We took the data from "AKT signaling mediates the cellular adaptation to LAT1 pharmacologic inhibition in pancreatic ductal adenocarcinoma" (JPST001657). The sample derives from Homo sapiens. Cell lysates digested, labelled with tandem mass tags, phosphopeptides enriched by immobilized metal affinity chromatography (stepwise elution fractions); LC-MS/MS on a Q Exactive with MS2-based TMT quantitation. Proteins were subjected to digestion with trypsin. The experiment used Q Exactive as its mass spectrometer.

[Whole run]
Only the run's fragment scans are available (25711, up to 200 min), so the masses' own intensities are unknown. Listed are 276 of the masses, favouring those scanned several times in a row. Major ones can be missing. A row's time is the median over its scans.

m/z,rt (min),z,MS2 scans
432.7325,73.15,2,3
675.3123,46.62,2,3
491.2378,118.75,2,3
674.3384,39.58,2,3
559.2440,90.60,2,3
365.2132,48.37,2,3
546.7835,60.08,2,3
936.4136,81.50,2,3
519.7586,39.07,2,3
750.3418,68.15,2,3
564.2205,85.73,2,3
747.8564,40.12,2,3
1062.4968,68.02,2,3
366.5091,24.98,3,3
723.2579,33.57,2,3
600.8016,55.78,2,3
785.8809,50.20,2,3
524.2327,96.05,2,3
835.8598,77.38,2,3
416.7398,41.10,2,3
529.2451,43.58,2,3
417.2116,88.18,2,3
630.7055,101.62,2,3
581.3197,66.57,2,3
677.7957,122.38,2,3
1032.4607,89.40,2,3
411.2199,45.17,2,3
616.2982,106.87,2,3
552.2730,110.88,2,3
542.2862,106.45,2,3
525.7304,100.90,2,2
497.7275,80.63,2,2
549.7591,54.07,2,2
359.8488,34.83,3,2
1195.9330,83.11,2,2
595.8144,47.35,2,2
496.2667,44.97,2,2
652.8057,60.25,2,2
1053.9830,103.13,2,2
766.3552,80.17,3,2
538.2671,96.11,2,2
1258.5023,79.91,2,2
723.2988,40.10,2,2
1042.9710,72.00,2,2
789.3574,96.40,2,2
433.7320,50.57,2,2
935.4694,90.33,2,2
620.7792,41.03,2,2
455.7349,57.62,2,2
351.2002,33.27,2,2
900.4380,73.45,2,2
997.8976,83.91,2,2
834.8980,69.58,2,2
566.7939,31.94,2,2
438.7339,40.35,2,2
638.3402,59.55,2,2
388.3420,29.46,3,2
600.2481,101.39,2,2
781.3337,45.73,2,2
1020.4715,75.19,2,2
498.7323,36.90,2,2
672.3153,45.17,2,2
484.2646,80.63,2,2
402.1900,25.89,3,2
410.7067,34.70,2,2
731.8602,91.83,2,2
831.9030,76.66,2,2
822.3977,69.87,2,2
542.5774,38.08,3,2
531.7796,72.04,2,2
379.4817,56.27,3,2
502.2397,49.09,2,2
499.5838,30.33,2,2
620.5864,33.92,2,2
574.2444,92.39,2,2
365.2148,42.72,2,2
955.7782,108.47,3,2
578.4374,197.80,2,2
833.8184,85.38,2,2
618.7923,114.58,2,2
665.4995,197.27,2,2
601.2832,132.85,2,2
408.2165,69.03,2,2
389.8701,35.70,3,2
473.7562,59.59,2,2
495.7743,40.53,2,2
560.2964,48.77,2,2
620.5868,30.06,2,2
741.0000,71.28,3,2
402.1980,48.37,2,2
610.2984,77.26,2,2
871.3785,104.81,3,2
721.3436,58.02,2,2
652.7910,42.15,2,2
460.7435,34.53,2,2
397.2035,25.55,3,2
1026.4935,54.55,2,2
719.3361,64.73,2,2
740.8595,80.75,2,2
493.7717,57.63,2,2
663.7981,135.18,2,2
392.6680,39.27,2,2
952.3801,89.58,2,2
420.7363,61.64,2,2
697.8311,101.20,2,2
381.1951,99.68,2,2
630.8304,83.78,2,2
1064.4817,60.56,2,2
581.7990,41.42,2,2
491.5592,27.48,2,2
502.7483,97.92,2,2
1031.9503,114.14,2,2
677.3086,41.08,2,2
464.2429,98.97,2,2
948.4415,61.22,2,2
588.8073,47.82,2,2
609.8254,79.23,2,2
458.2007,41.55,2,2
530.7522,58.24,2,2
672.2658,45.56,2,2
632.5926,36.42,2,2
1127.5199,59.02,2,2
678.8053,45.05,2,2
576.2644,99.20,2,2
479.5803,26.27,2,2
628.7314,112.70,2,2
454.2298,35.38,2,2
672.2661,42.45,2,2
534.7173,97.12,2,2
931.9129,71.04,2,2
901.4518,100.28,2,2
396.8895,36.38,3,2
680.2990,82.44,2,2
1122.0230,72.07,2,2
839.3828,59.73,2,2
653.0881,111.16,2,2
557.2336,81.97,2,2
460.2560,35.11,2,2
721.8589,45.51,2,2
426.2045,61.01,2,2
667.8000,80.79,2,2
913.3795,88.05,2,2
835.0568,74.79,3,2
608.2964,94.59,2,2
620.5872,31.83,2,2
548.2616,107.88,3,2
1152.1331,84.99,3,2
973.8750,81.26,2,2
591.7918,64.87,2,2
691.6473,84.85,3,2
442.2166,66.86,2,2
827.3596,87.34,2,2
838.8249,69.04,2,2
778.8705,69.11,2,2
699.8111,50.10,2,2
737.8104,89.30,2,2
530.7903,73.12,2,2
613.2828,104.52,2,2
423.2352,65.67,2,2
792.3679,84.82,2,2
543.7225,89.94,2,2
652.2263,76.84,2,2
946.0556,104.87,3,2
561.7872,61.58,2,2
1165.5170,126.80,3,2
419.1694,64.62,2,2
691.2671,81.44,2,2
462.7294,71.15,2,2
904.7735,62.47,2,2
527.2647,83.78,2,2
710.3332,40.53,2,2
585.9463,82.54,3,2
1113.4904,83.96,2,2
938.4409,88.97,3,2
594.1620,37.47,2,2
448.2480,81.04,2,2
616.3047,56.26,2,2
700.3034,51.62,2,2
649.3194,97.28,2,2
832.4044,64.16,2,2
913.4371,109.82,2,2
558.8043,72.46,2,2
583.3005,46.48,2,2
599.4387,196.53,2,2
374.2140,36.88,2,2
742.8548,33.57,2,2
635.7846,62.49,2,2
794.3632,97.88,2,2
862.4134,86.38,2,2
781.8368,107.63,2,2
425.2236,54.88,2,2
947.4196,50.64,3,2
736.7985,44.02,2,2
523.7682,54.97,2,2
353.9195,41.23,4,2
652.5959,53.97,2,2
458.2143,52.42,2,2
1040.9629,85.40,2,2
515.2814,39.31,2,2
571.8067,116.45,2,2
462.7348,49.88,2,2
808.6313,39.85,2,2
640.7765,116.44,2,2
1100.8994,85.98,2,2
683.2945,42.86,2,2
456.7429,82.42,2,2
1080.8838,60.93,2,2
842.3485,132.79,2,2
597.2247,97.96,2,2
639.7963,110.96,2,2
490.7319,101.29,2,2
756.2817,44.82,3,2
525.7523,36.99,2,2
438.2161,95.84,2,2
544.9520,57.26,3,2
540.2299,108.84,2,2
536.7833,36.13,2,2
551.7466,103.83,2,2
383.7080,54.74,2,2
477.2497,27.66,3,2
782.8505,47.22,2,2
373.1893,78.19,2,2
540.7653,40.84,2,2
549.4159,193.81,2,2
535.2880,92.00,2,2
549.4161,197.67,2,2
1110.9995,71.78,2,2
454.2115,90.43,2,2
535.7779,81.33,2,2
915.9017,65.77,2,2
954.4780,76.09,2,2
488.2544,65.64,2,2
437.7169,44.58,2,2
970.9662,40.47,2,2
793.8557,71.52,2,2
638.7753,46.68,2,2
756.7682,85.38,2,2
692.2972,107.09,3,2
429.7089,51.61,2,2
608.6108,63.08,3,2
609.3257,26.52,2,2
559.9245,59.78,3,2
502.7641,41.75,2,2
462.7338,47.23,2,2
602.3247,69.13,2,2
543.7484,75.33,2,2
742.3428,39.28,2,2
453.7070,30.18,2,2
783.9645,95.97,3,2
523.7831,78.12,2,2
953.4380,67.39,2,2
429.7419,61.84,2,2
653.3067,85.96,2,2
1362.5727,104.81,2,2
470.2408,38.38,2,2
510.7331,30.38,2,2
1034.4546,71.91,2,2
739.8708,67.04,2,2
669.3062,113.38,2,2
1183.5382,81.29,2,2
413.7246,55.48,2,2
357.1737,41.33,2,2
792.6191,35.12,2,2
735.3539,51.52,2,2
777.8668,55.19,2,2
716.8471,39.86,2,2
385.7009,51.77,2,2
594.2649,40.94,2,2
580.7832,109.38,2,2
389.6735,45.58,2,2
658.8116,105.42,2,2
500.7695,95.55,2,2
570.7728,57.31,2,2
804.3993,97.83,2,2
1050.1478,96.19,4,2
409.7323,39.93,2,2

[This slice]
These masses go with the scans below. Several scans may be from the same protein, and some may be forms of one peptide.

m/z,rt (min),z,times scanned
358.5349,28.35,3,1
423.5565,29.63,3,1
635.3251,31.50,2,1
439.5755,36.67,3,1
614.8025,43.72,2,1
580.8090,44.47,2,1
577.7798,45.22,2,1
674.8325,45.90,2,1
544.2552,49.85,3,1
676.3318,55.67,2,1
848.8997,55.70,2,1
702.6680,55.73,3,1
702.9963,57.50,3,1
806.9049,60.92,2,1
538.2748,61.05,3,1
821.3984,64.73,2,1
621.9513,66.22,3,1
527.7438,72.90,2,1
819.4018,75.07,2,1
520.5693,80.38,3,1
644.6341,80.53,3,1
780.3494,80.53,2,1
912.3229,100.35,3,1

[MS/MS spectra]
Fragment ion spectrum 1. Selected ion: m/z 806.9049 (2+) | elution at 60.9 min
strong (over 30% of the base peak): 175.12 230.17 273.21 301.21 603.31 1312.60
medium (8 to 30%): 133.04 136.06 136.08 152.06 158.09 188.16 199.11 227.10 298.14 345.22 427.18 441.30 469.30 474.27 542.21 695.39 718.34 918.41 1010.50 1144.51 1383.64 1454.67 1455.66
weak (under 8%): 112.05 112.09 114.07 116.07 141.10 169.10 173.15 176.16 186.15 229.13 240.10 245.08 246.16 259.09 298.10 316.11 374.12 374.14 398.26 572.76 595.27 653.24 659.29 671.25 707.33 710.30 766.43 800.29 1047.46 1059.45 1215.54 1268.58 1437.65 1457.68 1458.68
Assigned peaks: 175.12 y1, 246.16 y2, 345.22 y3, 474.27 y4, 603.31 y5, 718.34 y6, 918.41 y8, 1047.46 y9, 1144.51 y10, 572.76 y10++, 1215.54 y11, 1312.60 y12, 301.21 b1, 398.26 b2, 469.30 b3, 695.39 b5, 766.43 b6, 1010.50 b8, 1268.58 b10, 158.09 y1-NH3, 229.13 y2-NH3, 273.21 a1, 441.30 a3, 141.10 int PA-CO, 169.10 int PA, 199.11 int PE-CO, 227.10 int PE, 245.08 int ED, 259.09 int EE, 298.10 int AED-H2O, 298.14 int APE, 316.11 int AED, 374.12 int EDE, 427.18 int PEAE, 542.21 int PEAED, 595.27 int PAPEAE, 671.25 int PEAEDE, 112.09 immonium R-NH3, 230.17 cleaved tag
Peptide candidates: {"(+229.16)-APAPEAEDEEVAR": "99%"}

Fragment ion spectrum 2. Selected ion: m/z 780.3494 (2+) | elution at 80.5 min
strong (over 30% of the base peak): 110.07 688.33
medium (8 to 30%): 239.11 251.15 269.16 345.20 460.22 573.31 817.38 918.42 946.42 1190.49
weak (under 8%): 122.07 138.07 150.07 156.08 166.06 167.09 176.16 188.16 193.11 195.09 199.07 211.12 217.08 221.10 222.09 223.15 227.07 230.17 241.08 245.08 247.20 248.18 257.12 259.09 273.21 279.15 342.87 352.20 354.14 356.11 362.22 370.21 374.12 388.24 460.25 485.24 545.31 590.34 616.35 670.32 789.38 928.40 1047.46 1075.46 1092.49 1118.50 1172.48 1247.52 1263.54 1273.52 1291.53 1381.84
Assigned peaks: 269.16 y2, 370.21 y3, 485.24 y4, 345.20 b1, 460.22 b2, 573.31 b3, 688.33 b4, 817.38 b5, 946.42 b6, 1075.46 b7, 1190.49 b8, 1291.53 b9, 251.15 y2-H2O, 352.20 y3-H2O, 670.32 b4-H2O, 928.40 b6-H2O, 1172.48 b8-H2O, 1273.52 b9-H2O, 545.31 a3, 789.38 a5, 918.42 a6, 1047.46 a7, 1263.54 a9, 199.07 int DT-H2O, 211.12 int TH-CO, 217.08 int DT, 221.10 int TH-H2O, 227.07 int DE-H2O, 239.11 int TH, 241.08 int EE-H2O, 245.08 int DE, 259.09 int EE, 354.14 int DTH, 356.11 int DEE-H2O, 374.12 int DEE, 110.07 immonium H, 230.17 cleaved tag
Peptide candidates: {"(+229.16)-DDLDEEEDTHL": "99%"}

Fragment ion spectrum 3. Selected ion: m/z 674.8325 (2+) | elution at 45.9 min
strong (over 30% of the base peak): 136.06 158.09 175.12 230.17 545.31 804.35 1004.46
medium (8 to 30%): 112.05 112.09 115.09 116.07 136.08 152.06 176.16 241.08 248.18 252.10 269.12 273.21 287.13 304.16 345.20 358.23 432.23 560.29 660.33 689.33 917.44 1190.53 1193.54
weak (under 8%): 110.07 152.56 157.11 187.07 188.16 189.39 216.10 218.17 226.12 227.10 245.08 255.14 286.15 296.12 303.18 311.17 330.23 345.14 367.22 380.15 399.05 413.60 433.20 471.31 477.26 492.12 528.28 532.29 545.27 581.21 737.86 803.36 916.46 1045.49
Assigned peaks: 175.12 y1, 304.16 y2, 545.31 y4, 660.33 y5, 1004.46 y8, 345.20 b1, 432.23 b2, 560.29 b3, 689.33 b4, 804.35 b5, 917.44 b6, 1045.49 b7, 157.11 y1-H2O, 158.09 y1-NH3, 286.15 y2-H2O, 287.13 y2-NH3, 528.28 y4-NH3, 532.29 a3, 216.10 int SQ, 245.08 int ED, 345.14 int SQE, 112.09 immonium R-NH3, 230.17 cleaved tag
Peptide candidates: {"(+229.16)-DSQEDLQER": "99%"}

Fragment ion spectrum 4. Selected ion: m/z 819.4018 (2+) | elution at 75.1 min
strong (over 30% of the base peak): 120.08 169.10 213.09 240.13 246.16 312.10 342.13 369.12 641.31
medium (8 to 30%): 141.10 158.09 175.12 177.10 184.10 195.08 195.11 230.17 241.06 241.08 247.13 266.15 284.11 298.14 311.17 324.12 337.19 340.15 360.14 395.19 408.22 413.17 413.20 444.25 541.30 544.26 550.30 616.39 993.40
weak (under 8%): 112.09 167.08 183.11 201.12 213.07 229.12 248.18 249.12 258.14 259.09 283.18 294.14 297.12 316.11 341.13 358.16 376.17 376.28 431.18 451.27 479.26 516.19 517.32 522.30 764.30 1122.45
Assigned peaks: no assignments
Peptide candidates: none found

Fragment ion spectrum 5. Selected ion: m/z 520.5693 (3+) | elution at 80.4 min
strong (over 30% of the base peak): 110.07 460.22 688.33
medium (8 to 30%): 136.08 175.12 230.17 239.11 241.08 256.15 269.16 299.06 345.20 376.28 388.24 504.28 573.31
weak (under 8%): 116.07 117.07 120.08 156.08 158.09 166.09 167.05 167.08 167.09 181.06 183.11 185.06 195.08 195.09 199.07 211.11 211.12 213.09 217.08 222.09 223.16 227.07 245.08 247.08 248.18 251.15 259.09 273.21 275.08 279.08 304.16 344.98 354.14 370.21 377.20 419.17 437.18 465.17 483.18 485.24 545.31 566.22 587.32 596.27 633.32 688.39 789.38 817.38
The same neutral mass as scan 2, at another charge and at about the same time. Shared peaks include scan 2's b1, b2, b3, b4, b5, y2, y3 and y4.
Assigned peaks: 269.16 y2, 370.21 y3, 485.24 y4, 345.20 b1, 460.22 b2, 573.31 b3, 688.33 b4, 817.38 b5, 251.15 y2-H2O, 596.27 y5-H2O, 545.31 a3, 789.38 a5, 199.07 int DT-H2O, 211.12 int TH-CO, 217.08 int DT, 227.07 int DE-H2O, 239.11 int TH, 241.08 int EE-H2O, 245.08 int DE, 259.09 int EE, 354.14 int DTH, 483.18 int EDTH, 110.07 immonium H, 230.17 cleaved tag
Peptide candidates: {"(+229.16)-DDLDEEEDTHL": "99%"}

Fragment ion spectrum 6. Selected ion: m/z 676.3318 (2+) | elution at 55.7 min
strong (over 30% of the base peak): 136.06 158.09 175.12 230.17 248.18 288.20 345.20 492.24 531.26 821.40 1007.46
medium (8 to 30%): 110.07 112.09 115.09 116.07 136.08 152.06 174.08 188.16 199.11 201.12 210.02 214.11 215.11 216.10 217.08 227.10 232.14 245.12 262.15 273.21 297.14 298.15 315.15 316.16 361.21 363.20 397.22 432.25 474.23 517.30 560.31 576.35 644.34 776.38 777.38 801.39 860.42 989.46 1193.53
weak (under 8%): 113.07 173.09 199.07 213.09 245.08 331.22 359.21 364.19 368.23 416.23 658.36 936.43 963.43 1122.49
Assigned peaks: 175.12 y1, 262.15 y2, 363.20 y3, 492.24 y4, 821.40 y7, 936.43 y8, 1007.46 y9, 345.20 b1, 416.23 b2, 531.26 b3, 644.34 b4, 860.42 b6, 989.46 b7, 158.09 y1-NH3, 245.12 y2-NH3, 474.23 y4-H2O, 199.07 int TD-H2O, 217.08 int TD, 245.08 int DE, 112.09 immonium R-NH3, 230.17 cleaved tag
Peptide candidates: {"(+229.16)-N(+0.98)ADLTDETSR": "99%"}

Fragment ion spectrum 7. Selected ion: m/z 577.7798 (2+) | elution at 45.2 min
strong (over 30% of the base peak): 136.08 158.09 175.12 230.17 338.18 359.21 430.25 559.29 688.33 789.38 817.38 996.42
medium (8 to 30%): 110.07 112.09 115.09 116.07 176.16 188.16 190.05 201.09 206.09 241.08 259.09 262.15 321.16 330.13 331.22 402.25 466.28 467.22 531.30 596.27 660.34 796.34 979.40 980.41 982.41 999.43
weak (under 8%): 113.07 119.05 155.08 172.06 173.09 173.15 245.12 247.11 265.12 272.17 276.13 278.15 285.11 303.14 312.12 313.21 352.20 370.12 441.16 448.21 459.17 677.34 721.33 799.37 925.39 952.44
Assigned peaks: 175.12 y1, 338.18 y2, 467.22 y3, 596.27 y4, 796.34 y6, 359.21 b1, 430.25 b2, 559.29 b3, 688.33 b4, 817.38 b5, 158.09 y1-NH3, 321.16 y2-NH3, 799.37 b5-H2O, 331.22 a1, 402.25 a2, 531.30 a3, 660.34 a4, 789.38 a5, 173.09 int AE-CO, 201.09 int AE, 241.08 int EE-H2O, 259.09 int EE, 312.12 int AEE-H2O, 330.13 int AEE, 459.17 int AEEE, 112.09 immonium R-NH3, 136.08 immonium Y, 230.17 cleaved tag
Peptide candidates: {"(+229.16)-EAEEEYR": "99%"}

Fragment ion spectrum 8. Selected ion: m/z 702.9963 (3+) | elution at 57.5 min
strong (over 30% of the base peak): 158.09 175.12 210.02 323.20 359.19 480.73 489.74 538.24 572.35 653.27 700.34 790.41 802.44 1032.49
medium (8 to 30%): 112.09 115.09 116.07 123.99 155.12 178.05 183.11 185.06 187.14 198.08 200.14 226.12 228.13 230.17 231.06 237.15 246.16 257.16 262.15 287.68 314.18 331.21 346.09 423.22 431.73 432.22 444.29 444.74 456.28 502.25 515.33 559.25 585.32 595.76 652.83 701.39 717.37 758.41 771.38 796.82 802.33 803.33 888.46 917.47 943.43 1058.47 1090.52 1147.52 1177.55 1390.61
Assigned peaks: 175.12 y1, 331.21 y3, 444.29 y4, 515.33 y5, 572.35 y6, 701.39 y7, 802.44 y8, 917.47 y9, 1032.49 y10, 1147.52 y11, 1390.61 y14, 237.15 b2++, 717.37 b4, 359.19 b4++, 423.22 b6++, 480.73 b7++, 538.24 b8++, 595.76 b9++, 653.27 b10++, 796.82 b13++, 158.09 y1-NH3, 257.16 y2-NH3, 314.18 y3-NH3, 456.28 b2-NH3, 585.32 b3-NH3, 700.34 b4-NH3, 771.38 b5-NH3, 943.43 b7-NH3, 231.06 int DN(+0.98), 346.09 int DN(+0.98)D, 112.09 immonium R-NH3, 230.17 cleaved tag
Peptide candidates: {"(+229.16)-SREDAGDN(+0.98)DDTEGAIGVR": "99%"}

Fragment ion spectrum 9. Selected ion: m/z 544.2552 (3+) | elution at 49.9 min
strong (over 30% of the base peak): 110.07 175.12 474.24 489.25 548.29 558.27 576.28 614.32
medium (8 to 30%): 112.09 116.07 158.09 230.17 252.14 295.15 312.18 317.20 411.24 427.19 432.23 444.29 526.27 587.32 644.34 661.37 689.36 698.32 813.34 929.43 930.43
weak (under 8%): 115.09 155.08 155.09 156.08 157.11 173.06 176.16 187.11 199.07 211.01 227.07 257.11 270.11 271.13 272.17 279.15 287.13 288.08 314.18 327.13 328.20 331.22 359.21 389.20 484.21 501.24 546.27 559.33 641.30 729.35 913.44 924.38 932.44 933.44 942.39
Assigned peaks: 175.12 y1, 312.18 y2, 411.24 y3, 526.27 y4, 641.30 y5, 698.32 y6, 813.34 y7, 942.39 y8, 317.20 b1, 432.23 b2, 489.25 b3, 576.28 b4, 689.36 b5, 933.44 b7, 157.11 y1-H2O, 158.09 y1-NH3, 295.15 y2-NH3, 924.38 y8-H2O, 558.27 b4-H2O, 548.29 a4, 661.37 a5, 173.06 int DG, 288.08 int DGD, 110.07 immonium H, 112.09 immonium R-NH3, 230.17 cleaved tag
Peptide candidates: {"(+229.16)-SDGSLEDGDDVHR": "99%"}

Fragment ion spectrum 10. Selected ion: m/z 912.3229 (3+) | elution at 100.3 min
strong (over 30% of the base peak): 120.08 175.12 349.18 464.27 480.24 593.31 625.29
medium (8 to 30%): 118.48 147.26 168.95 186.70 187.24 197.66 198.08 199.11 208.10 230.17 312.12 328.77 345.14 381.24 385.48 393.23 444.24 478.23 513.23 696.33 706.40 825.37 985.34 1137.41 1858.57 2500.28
Assigned peaks: 175.12 y1, 349.18 y3, 478.23 y4, 625.29 y5, 696.33 y6, 825.37 y7, 393.23 b1, 464.27 b2, 593.31 b3, 706.40 b4, 1137.41 b7-H2O, 120.08 immonium F, 230.17 cleaved tag
Peptide candidates: {"(+229.16)-YAEIS(+79.97)S(+79.97)DEDNDS(+79.97)DEAFESSR": "90%"}

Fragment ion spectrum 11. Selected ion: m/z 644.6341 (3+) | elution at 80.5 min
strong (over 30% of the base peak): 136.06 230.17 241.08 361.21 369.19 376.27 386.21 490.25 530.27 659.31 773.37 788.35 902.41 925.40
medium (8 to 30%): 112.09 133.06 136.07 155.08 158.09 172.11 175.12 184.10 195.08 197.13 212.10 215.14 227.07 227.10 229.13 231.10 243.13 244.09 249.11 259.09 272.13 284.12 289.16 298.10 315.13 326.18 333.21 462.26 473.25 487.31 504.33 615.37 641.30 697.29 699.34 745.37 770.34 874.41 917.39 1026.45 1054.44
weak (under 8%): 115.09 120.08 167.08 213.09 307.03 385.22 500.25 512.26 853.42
Assigned peaks: 175.12 y1, 289.16 y3, 386.21 y4, 473.25 y5, 530.27 y6, 659.31 y7, 788.35 y8, 917.39 y9, 361.21 b1, 490.25 b2, 773.37 b5, 902.41 b6, 158.09 y1-NH3, 272.13 y3-NH3, 369.19 y4-NH3, 512.26 y6-H2O, 641.30 y7-H2O, 770.34 y8-H2O, 333.21 a1, 462.26 a2, 745.37 a5, 874.41 a6, 155.08 int PG, 212.10 int PGG, 215.14 int EL-CO, 227.10 int EP, 231.10 int EE-CO, 241.08 int EE-H2O, 243.13 int EL, 259.09 int EE, 284.12 int EPG, 112.09 immonium R-NH3, 230.17 cleaved tag
Peptide candidates: {"(+229.16)-MEPGEELEEEGSPGGR": "99%"}

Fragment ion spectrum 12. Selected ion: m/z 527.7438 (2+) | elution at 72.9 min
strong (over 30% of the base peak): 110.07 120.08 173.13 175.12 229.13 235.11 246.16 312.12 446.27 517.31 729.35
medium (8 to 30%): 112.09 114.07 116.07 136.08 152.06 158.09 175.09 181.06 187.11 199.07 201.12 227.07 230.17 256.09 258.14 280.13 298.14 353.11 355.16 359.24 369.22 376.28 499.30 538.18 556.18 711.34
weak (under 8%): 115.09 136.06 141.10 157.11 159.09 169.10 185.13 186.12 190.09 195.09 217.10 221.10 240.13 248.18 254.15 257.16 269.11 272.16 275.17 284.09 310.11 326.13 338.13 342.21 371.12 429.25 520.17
Assigned peaks: no assignments
Peptide candidates: none found

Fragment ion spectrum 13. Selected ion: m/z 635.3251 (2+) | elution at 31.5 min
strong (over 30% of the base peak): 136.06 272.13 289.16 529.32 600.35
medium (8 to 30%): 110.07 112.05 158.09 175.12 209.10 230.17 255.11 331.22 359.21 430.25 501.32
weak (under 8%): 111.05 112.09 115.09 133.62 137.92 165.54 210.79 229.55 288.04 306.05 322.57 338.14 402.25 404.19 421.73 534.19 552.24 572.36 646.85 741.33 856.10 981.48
Assigned peaks: 175.12 y1, 289.16 y2, 404.19 y3, 741.33 y6, 359.21 b1, 430.25 b2, 529.32 b3, 600.35 b4, 981.48 b7, 158.09 y1-NH3, 272.13 y2-NH3, 331.22 a1, 402.25 a2, 501.32 a3, 572.36 a4, 209.10 int AH, 338.14 int AHE, 110.07 immonium H, 112.09 immonium R-NH3, 230.17 cleaved tag
Peptide candidates: {"(+229.16)-EAVAHEN(+0.98)NR": "99%"}

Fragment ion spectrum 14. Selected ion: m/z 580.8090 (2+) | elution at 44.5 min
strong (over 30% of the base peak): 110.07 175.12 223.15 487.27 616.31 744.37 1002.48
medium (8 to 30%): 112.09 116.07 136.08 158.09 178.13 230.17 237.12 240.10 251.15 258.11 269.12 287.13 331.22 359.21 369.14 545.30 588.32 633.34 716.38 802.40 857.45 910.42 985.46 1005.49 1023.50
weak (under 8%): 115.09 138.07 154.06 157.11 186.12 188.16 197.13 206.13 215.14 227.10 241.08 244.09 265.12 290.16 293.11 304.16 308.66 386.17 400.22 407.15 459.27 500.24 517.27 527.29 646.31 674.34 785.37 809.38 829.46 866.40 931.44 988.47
Assigned peaks: 175.12 y1, 304.16 y2, 545.30 y4, 674.34 y5, 802.40 y6, 359.21 b1, 487.27 b2, 616.31 b3, 744.37 b4, 857.45 b5, 157.11 y1-H2O, 158.09 y1-NH3, 287.13 y2-NH3, 400.22 y3-NH3, 527.29 y4-H2O, 785.37 y6-NH3, 331.22 a1, 459.27 a2, 588.32 a3, 716.38 a4, 829.46 a5, 386.17 int QEQ, 112.09 immonium R-NH3, 230.17 cleaved tag
Peptide candidates: {"(+229.16)-EQEQLER": "99%"}

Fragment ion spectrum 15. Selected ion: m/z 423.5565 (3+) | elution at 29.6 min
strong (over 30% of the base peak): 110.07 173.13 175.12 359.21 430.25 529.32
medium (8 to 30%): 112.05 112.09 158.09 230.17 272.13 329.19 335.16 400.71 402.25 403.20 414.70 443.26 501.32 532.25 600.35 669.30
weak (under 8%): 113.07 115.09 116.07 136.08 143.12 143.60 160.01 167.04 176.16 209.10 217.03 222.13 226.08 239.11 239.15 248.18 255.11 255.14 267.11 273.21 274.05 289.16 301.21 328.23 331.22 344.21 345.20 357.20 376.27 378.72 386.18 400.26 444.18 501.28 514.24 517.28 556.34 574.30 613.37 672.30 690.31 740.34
Compared with scan 13, this peptide measures about 0.99 Da lighter. Shared peaks include that scan's b1, b2, b3, b4, y1 and y2. Shifted by that mass: that scan's y3 to 403.20, y6 to 740.34.
Assigned peaks: 175.12 y1, 289.16 y2, 403.20 y3, 532.25 y4, 669.30 y5, 335.16 y5++, 740.34 y6, 359.21 b1, 430.25 b2, 529.32 b3, 600.35 b4, 158.09 y1-NH3, 272.13 y2-NH3, 386.18 y3-NH3, 514.24 y4-H2O, 331.22 a1, 402.25 a2, 501.32 a3, 209.10 int AH, 239.11 int HE-CO, 267.11 int HE, 110.07 immonium H, 112.09 immonium R-NH3, 230.17 cleaved tag
Peptide candidates: {"(+229.16)-EAVAHENNR": "99%"}

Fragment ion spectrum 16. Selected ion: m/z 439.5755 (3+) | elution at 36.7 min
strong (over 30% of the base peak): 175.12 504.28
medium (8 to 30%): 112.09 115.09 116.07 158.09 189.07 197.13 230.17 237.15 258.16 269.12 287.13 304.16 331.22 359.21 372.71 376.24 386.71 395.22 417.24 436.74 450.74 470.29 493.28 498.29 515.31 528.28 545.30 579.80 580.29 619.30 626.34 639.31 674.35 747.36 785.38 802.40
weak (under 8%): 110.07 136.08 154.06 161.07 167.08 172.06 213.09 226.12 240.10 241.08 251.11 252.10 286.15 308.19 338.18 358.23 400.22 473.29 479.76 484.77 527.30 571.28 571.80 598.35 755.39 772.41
Assigned peaks: 175.12 y1, 304.16 y2, 417.24 y3, 545.30 y4, 674.35 y5, 802.40 y6, 479.76 y7++, 359.21 b1, 515.31 b2, 258.16 b2++, 772.41 b4, 386.71 b4++, 450.74 b5++, 571.80 b7++, 158.09 y1-NH3, 286.15 y2-H2O, 287.13 y2-NH3, 400.22 y3-NH3, 527.30 y4-H2O, 528.28 y4-NH3, 785.38 y6-NH3, 498.29 b2-NH3, 626.34 b3-NH3, 755.39 b4-NH3, 331.22 a1, 112.09 immonium R-NH3, 230.17 cleaved tag
Peptide candidates: {"(+229.16)-ERQEQLER": "99%"}

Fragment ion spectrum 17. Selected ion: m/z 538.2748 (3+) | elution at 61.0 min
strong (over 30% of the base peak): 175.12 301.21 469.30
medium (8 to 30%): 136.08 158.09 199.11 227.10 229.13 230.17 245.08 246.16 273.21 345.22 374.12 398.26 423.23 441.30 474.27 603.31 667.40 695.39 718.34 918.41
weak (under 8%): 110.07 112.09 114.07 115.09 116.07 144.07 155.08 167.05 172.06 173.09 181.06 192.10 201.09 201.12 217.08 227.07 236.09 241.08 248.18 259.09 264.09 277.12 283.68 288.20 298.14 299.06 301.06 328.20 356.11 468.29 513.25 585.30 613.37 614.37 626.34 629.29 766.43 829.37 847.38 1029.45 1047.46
Same neutral mass as scan 1, at another charge and at about the same time. Shared peaks include that scan's y1, y2, y3, y4, y5, y6, y8 and y9.
Assigned peaks: 175.12 y1, 246.16 y2, 345.22 y3, 474.27 y4, 603.31 y5, 718.34 y6, 847.38 y7, 918.41 y8, 1047.46 y9, 301.21 b1, 398.26 b2, 469.30 b3, 695.39 b5, 766.43 b6, 158.09 y1-NH3, 229.13 y2-NH3, 328.20 y3-NH3, 585.30 y5-H2O, 829.37 y7-H2O, 1029.45 y9-H2O, 273.21 a1, 441.30 a3, 667.40 a5, 173.09 int EA-CO, 199.11 int PE-CO, 201.09 int EA, 217.08 int ED-CO, 227.07 int ED-H2O, 227.10 int PE, 241.08 int EE-H2O, 245.08 int ED, 259.09 int EE, 298.14 int APE, 356.11 int EDE-H2O, 374.12 int EDE, 112.09 immonium R-NH3, 230.17 cleaved tag
Peptide candidates: {"(+229.16)-APAPEAEDEEVAR": "99%"}

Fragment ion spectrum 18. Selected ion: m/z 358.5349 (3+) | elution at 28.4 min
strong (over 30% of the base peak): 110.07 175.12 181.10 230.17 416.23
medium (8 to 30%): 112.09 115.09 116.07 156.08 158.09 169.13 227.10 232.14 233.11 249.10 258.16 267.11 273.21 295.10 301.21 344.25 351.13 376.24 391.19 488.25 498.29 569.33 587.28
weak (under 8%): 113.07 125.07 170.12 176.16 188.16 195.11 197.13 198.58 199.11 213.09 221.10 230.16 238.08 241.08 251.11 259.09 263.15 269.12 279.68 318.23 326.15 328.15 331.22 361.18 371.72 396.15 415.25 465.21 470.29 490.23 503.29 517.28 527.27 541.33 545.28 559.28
Assigned peaks: 175.12 y1, 391.19 y3, 488.25 y4, 559.28 y5, 258.16 b2++, 158.09 y1-NH3, 498.29 b2-NH3, 569.33 b3-NH3, 331.22 a1, 112.09 immonium R-NH3, 230.17 cleaved tag
Peptide candidates: {"(+229.16)-ERAPSER": "95%"}

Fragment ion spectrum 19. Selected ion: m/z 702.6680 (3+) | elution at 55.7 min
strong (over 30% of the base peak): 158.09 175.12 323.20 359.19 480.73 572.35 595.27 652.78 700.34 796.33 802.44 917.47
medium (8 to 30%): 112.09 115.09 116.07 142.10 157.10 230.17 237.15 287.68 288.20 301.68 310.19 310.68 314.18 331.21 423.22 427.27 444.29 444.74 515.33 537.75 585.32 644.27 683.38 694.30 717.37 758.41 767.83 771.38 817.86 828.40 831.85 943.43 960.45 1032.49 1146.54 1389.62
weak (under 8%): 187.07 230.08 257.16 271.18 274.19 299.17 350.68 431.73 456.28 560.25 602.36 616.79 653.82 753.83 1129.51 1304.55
Against scan 8, this peptide measures about 0.98 Da lighter. Recurring here: that scan's y1, y3, y4, y5, y6, y8, y9 and y10. Moved by the same mass, divided by the ion's charge: that scan's b8++ to 537.75, b9++ to 595.27, b10++ to 652.78, b13++ to 796.33, y11 to 1146.54.
Assigned peaks: 175.12 y1, 274.19 y2, 331.21 y3, 444.29 y4, 515.33 y5, 572.35 y6, 802.44 y8, 917.47 y9, 1032.49 y10, 1146.54 y11, 1389.62 y14, 237.15 b2++, 301.68 b3++, 717.37 b4, 359.19 b4++, 423.22 b6++, 960.45 b7, 480.73 b7++, 537.75 b8++, 595.27 b9++, 1304.55 b10, 652.78 b10++, 767.83 b12++, 796.33 b13++, 831.85 b14++, 158.09 y1-NH3, 257.16 y2-NH3, 314.18 y3-NH3, 427.27 y4-NH3, 683.38 y7-H2O, 1129.51 y11-NH3, 456.28 b2-NH3, 585.32 b3-NH3, 700.34 b4-NH3, 350.68 b4-NH3++, 771.38 b5-NH3, 828.40 b6-NH3, 943.43 b7-NH3, 644.27 b10-NH3++, 694.30 b11-H2O++, 157.10 int GV, 187.07 int DA, 230.08 int DN, 299.17 int GAIG, 112.09 immonium R-NH3, 230.17 cleaved tag
Peptide candidates: {"(+229.16)-SREDAGDNDDTEGAIGVR": "99%"}

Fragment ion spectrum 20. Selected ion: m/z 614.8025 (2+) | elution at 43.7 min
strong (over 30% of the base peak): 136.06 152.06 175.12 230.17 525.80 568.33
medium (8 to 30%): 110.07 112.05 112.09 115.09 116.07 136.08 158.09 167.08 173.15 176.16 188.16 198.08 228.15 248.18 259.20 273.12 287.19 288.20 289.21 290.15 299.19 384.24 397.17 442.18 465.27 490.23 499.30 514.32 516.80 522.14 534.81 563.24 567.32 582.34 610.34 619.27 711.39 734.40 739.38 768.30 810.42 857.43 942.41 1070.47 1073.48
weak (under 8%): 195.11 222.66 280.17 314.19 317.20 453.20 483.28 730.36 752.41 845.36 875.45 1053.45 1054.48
Assigned peaks: 175.12 y1, 290.15 y2, 490.23 y4, 619.27 y5, 845.36 y7, 942.41 y8, 287.19 b1, 384.24 b2, 610.34 b4, 739.38 b5, 810.42 b6, 1054.48 b8, 158.09 y1-NH3, 273.12 y2-NH3, 259.20 a1, 582.34 a4, 711.39 a5, 453.20 int PPEE, 112.09 immonium R-NH3, 230.17 cleaved tag
Peptide candidates: {"(+229.16)-GPPEEAEDR": "99%"}

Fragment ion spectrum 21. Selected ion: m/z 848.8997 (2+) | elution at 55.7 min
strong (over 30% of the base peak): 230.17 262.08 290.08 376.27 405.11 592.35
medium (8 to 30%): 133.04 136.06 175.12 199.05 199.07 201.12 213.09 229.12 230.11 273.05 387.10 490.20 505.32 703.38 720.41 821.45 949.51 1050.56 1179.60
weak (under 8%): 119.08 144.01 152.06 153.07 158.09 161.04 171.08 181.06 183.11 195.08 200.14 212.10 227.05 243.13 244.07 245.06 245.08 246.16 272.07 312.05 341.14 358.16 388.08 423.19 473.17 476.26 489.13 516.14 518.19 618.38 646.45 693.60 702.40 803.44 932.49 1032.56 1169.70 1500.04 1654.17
Assigned peaks: 376.27 y1, 505.32 y2, 592.35 y3, 720.41 y4, 821.45 y5, 949.51 y6, 1050.56 y7, 1179.60 y8, 290.08 b2, 405.11 b3, 518.19 b4, 702.40 y4-H2O, 703.38 y4-NH3, 803.44 y5-H2O, 932.49 y6-NH3, 1032.56 y7-H2O, 272.07 b2-H2O, 387.10 b3-H2O, 133.04 a1, 262.08 a2, 490.20 a4, 201.12 int DL-CO, 212.10 int TQ-H2O, 229.12 int DL, 230.11 int TQ, 243.13 int LE, 245.08 int ED, 358.16 int EDL, 230.17 cleaved tag
Peptide candidates: {"C(+57.02)EDLETQTQSEK(+229.16)": "99%"}

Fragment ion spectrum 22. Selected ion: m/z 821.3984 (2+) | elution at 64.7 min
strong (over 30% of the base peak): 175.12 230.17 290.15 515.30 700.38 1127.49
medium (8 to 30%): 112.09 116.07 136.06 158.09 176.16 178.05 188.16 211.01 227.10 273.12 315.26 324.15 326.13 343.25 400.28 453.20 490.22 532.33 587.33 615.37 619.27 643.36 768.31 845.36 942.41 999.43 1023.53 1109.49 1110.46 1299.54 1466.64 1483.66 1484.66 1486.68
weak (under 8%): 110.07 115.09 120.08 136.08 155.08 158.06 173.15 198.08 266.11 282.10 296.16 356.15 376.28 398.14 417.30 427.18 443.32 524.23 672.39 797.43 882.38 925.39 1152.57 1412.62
Relative to scan 20, this peptide measures about 413.19 Da heavier. Shared peaks include scan 20's y1, y2, y4, y5, y7 and y8. Shifted by that mass: that scan's b1 to 700.38 (b5 here), b2 to 797.43 (b6 here), b4 to 1023.53 (b8 here), b5 to 1152.57 (b9 here).
Assigned peaks: 175.12 y1, 290.15 y2, 490.22 y4, 619.27 y5, 845.36 y7, 942.41 y8, 999.43 y9, 1127.49 y10, 1299.54 y12, 343.25 b1, 400.28 b2, 515.30 b3, 643.36 b4, 700.38 b5, 797.43 b6, 1023.53 b8, 1152.57 b9, 158.09 y1-NH3, 273.12 y2-NH3, 925.39 y8-NH3, 1109.49 y10-H2O, 1110.46 y10-NH3, 315.26 a1, 615.37 a4, 672.39 a5, 155.08 int GP, 227.10 int PE, 324.15 int PPE, 356.15 int PEE, 427.18 int PEEA, 453.20 int PPEE, 524.23 int PPEEA, 112.09 immonium R-NH3, 230.17 cleaved tag
Peptide candidates: {"(+229.16)-LGDQGPPEEAEDR": "99%"}

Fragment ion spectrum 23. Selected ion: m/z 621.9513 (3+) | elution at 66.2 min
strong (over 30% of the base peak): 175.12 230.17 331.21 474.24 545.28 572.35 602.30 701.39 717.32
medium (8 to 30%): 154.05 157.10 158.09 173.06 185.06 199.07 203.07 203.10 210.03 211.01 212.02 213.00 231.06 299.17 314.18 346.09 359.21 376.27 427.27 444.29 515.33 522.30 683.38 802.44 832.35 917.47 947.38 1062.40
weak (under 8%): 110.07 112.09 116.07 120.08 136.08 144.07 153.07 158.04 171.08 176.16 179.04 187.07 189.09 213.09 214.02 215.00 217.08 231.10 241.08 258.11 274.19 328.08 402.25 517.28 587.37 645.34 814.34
Relative to scan 8, this peptide measures about 243.14 Da lighter. Shared peaks include that scan's y1, y3, y4, y5, y6, y7, y8 and y9. Shifted by that mass: that scan's b4 to 474.24 (b2 here).
Assigned peaks: 175.12 y1, 274.19 y2, 331.21 y3, 444.29 y4, 515.33 y5, 572.35 y6, 701.39 y7, 802.44 y8, 917.47 y9, 359.21 b1, 474.24 b2, 545.28 b3, 602.30 b4, 717.32 b5, 832.35 b6, 947.38 b7, 1062.40 b8, 158.09 y1-NH3, 314.18 y3-NH3, 427.27 y4-NH3, 683.38 y7-H2O, 814.34 b6-H2O, 517.28 a3, 157.10 int GV, 173.06 int GD, 187.07 int DA, 189.09 int DT-CO, 199.07 int DT-H2O, 203.07 int DN(+0.98)-CO, 203.10 int TE-CO, 213.09 int TE-H2O, 217.08 int DT, 231.06 int DN(+0.98), 231.10 int TE, 258.11 int EGA, 299.17 int GAIG, 346.09 int DN(+0.98)D, 112.09 immonium R-NH3, 230.17 cleaved tag
Peptide candidates: {"(+229.16)-EDAGDN(+0.98)DDTEGAIGVR": "99%"}

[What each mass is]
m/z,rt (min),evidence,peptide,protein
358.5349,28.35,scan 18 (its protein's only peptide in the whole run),(+229.16)-ERAPSER,DVL3 (rests on one peptide)
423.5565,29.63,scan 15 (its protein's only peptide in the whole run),(+229.16)-EAVAHENNR,NAPG (rests on one peptide)
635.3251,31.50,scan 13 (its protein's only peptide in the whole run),(+229.16)-EAVAHEN(+0.98)NR,NAPG (rests on one peptide)
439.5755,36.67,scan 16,(+229.16)-ERQEQLER,ENAH
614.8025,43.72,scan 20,(+229.16)-GPPEEAEDR,PODXL
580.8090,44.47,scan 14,(+229.16)-EQEQLER,ENAH (or a close relative)
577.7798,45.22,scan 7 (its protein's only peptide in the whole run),(+229.16)-EAEEEYR,LUC7L (rests on one peptide)
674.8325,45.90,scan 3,(+229.16)-DSQEDLQER,TCEAL3 (or a close relative)
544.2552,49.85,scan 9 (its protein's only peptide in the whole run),(+229.16)-SDGSLEDGDDVHR,SERINC1 (rests on one peptide)
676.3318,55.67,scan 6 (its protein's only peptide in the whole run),(+229.16)-N(+0.98)ADLTDETSR,YEATS2 (rests on one peptide)
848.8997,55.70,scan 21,C(+57.02)EDLETQTQSEK(+229.16),PODXL
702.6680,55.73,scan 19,(+229.16)-SREDAGDNDDTEGAIGVR,DDX47
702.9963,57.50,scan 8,(+229.16)-SREDAGDN(+0.98)DDTEGAIGVR,DDX47
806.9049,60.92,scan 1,(+229.16)-APAPEAEDEEVAR,RDH13
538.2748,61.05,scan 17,(+229.16)-APAPEAEDEEVAR,RDH13
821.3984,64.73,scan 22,(+229.16)-LGDQGPPEEAEDR,PODXL
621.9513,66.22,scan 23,(+229.16)-EDAGDN(+0.98)DDTEGAIGVR,DDX47
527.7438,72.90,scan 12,unknown,-
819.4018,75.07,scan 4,unknown,-
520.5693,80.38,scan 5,(+229.16)-DDLDEEEDTHL,PODXL
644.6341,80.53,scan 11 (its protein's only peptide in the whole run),(+229.16)-MEPGEELEEEGSPGGR,C11orf68 (rests on one peptide)
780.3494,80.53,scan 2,(+229.16)-DDLDEEEDTHL,PODXL
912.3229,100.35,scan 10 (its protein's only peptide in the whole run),(+229.16)-YAEIS(+79.97)S(+79.97)DEDNDS(+79.97)DEAFESSR,NIPBL (rests on one peptide)

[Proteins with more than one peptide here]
- Scans 2, 5, 20, 21 and 22: 4 peptides of Podocalyxin (PODXL, O00592). These scans cover residues 344-355, 445-457 and 548-558 of its 558 residues.
- Scans 8, 19 and 23: 2 peptides of Probable ATP-dependent RNA helicase DDX47 (DDX47, Q9H0S4). These scans cover residues 424-441 of its 455 residues.
- Scans 14 and 16: 2 peptides of Protein enabled homolog (ENAH, Q8N8S7). These scans cover residues 187-193 and 246-253 of its 591 residues. 1 of the peptides could also come from a close relative.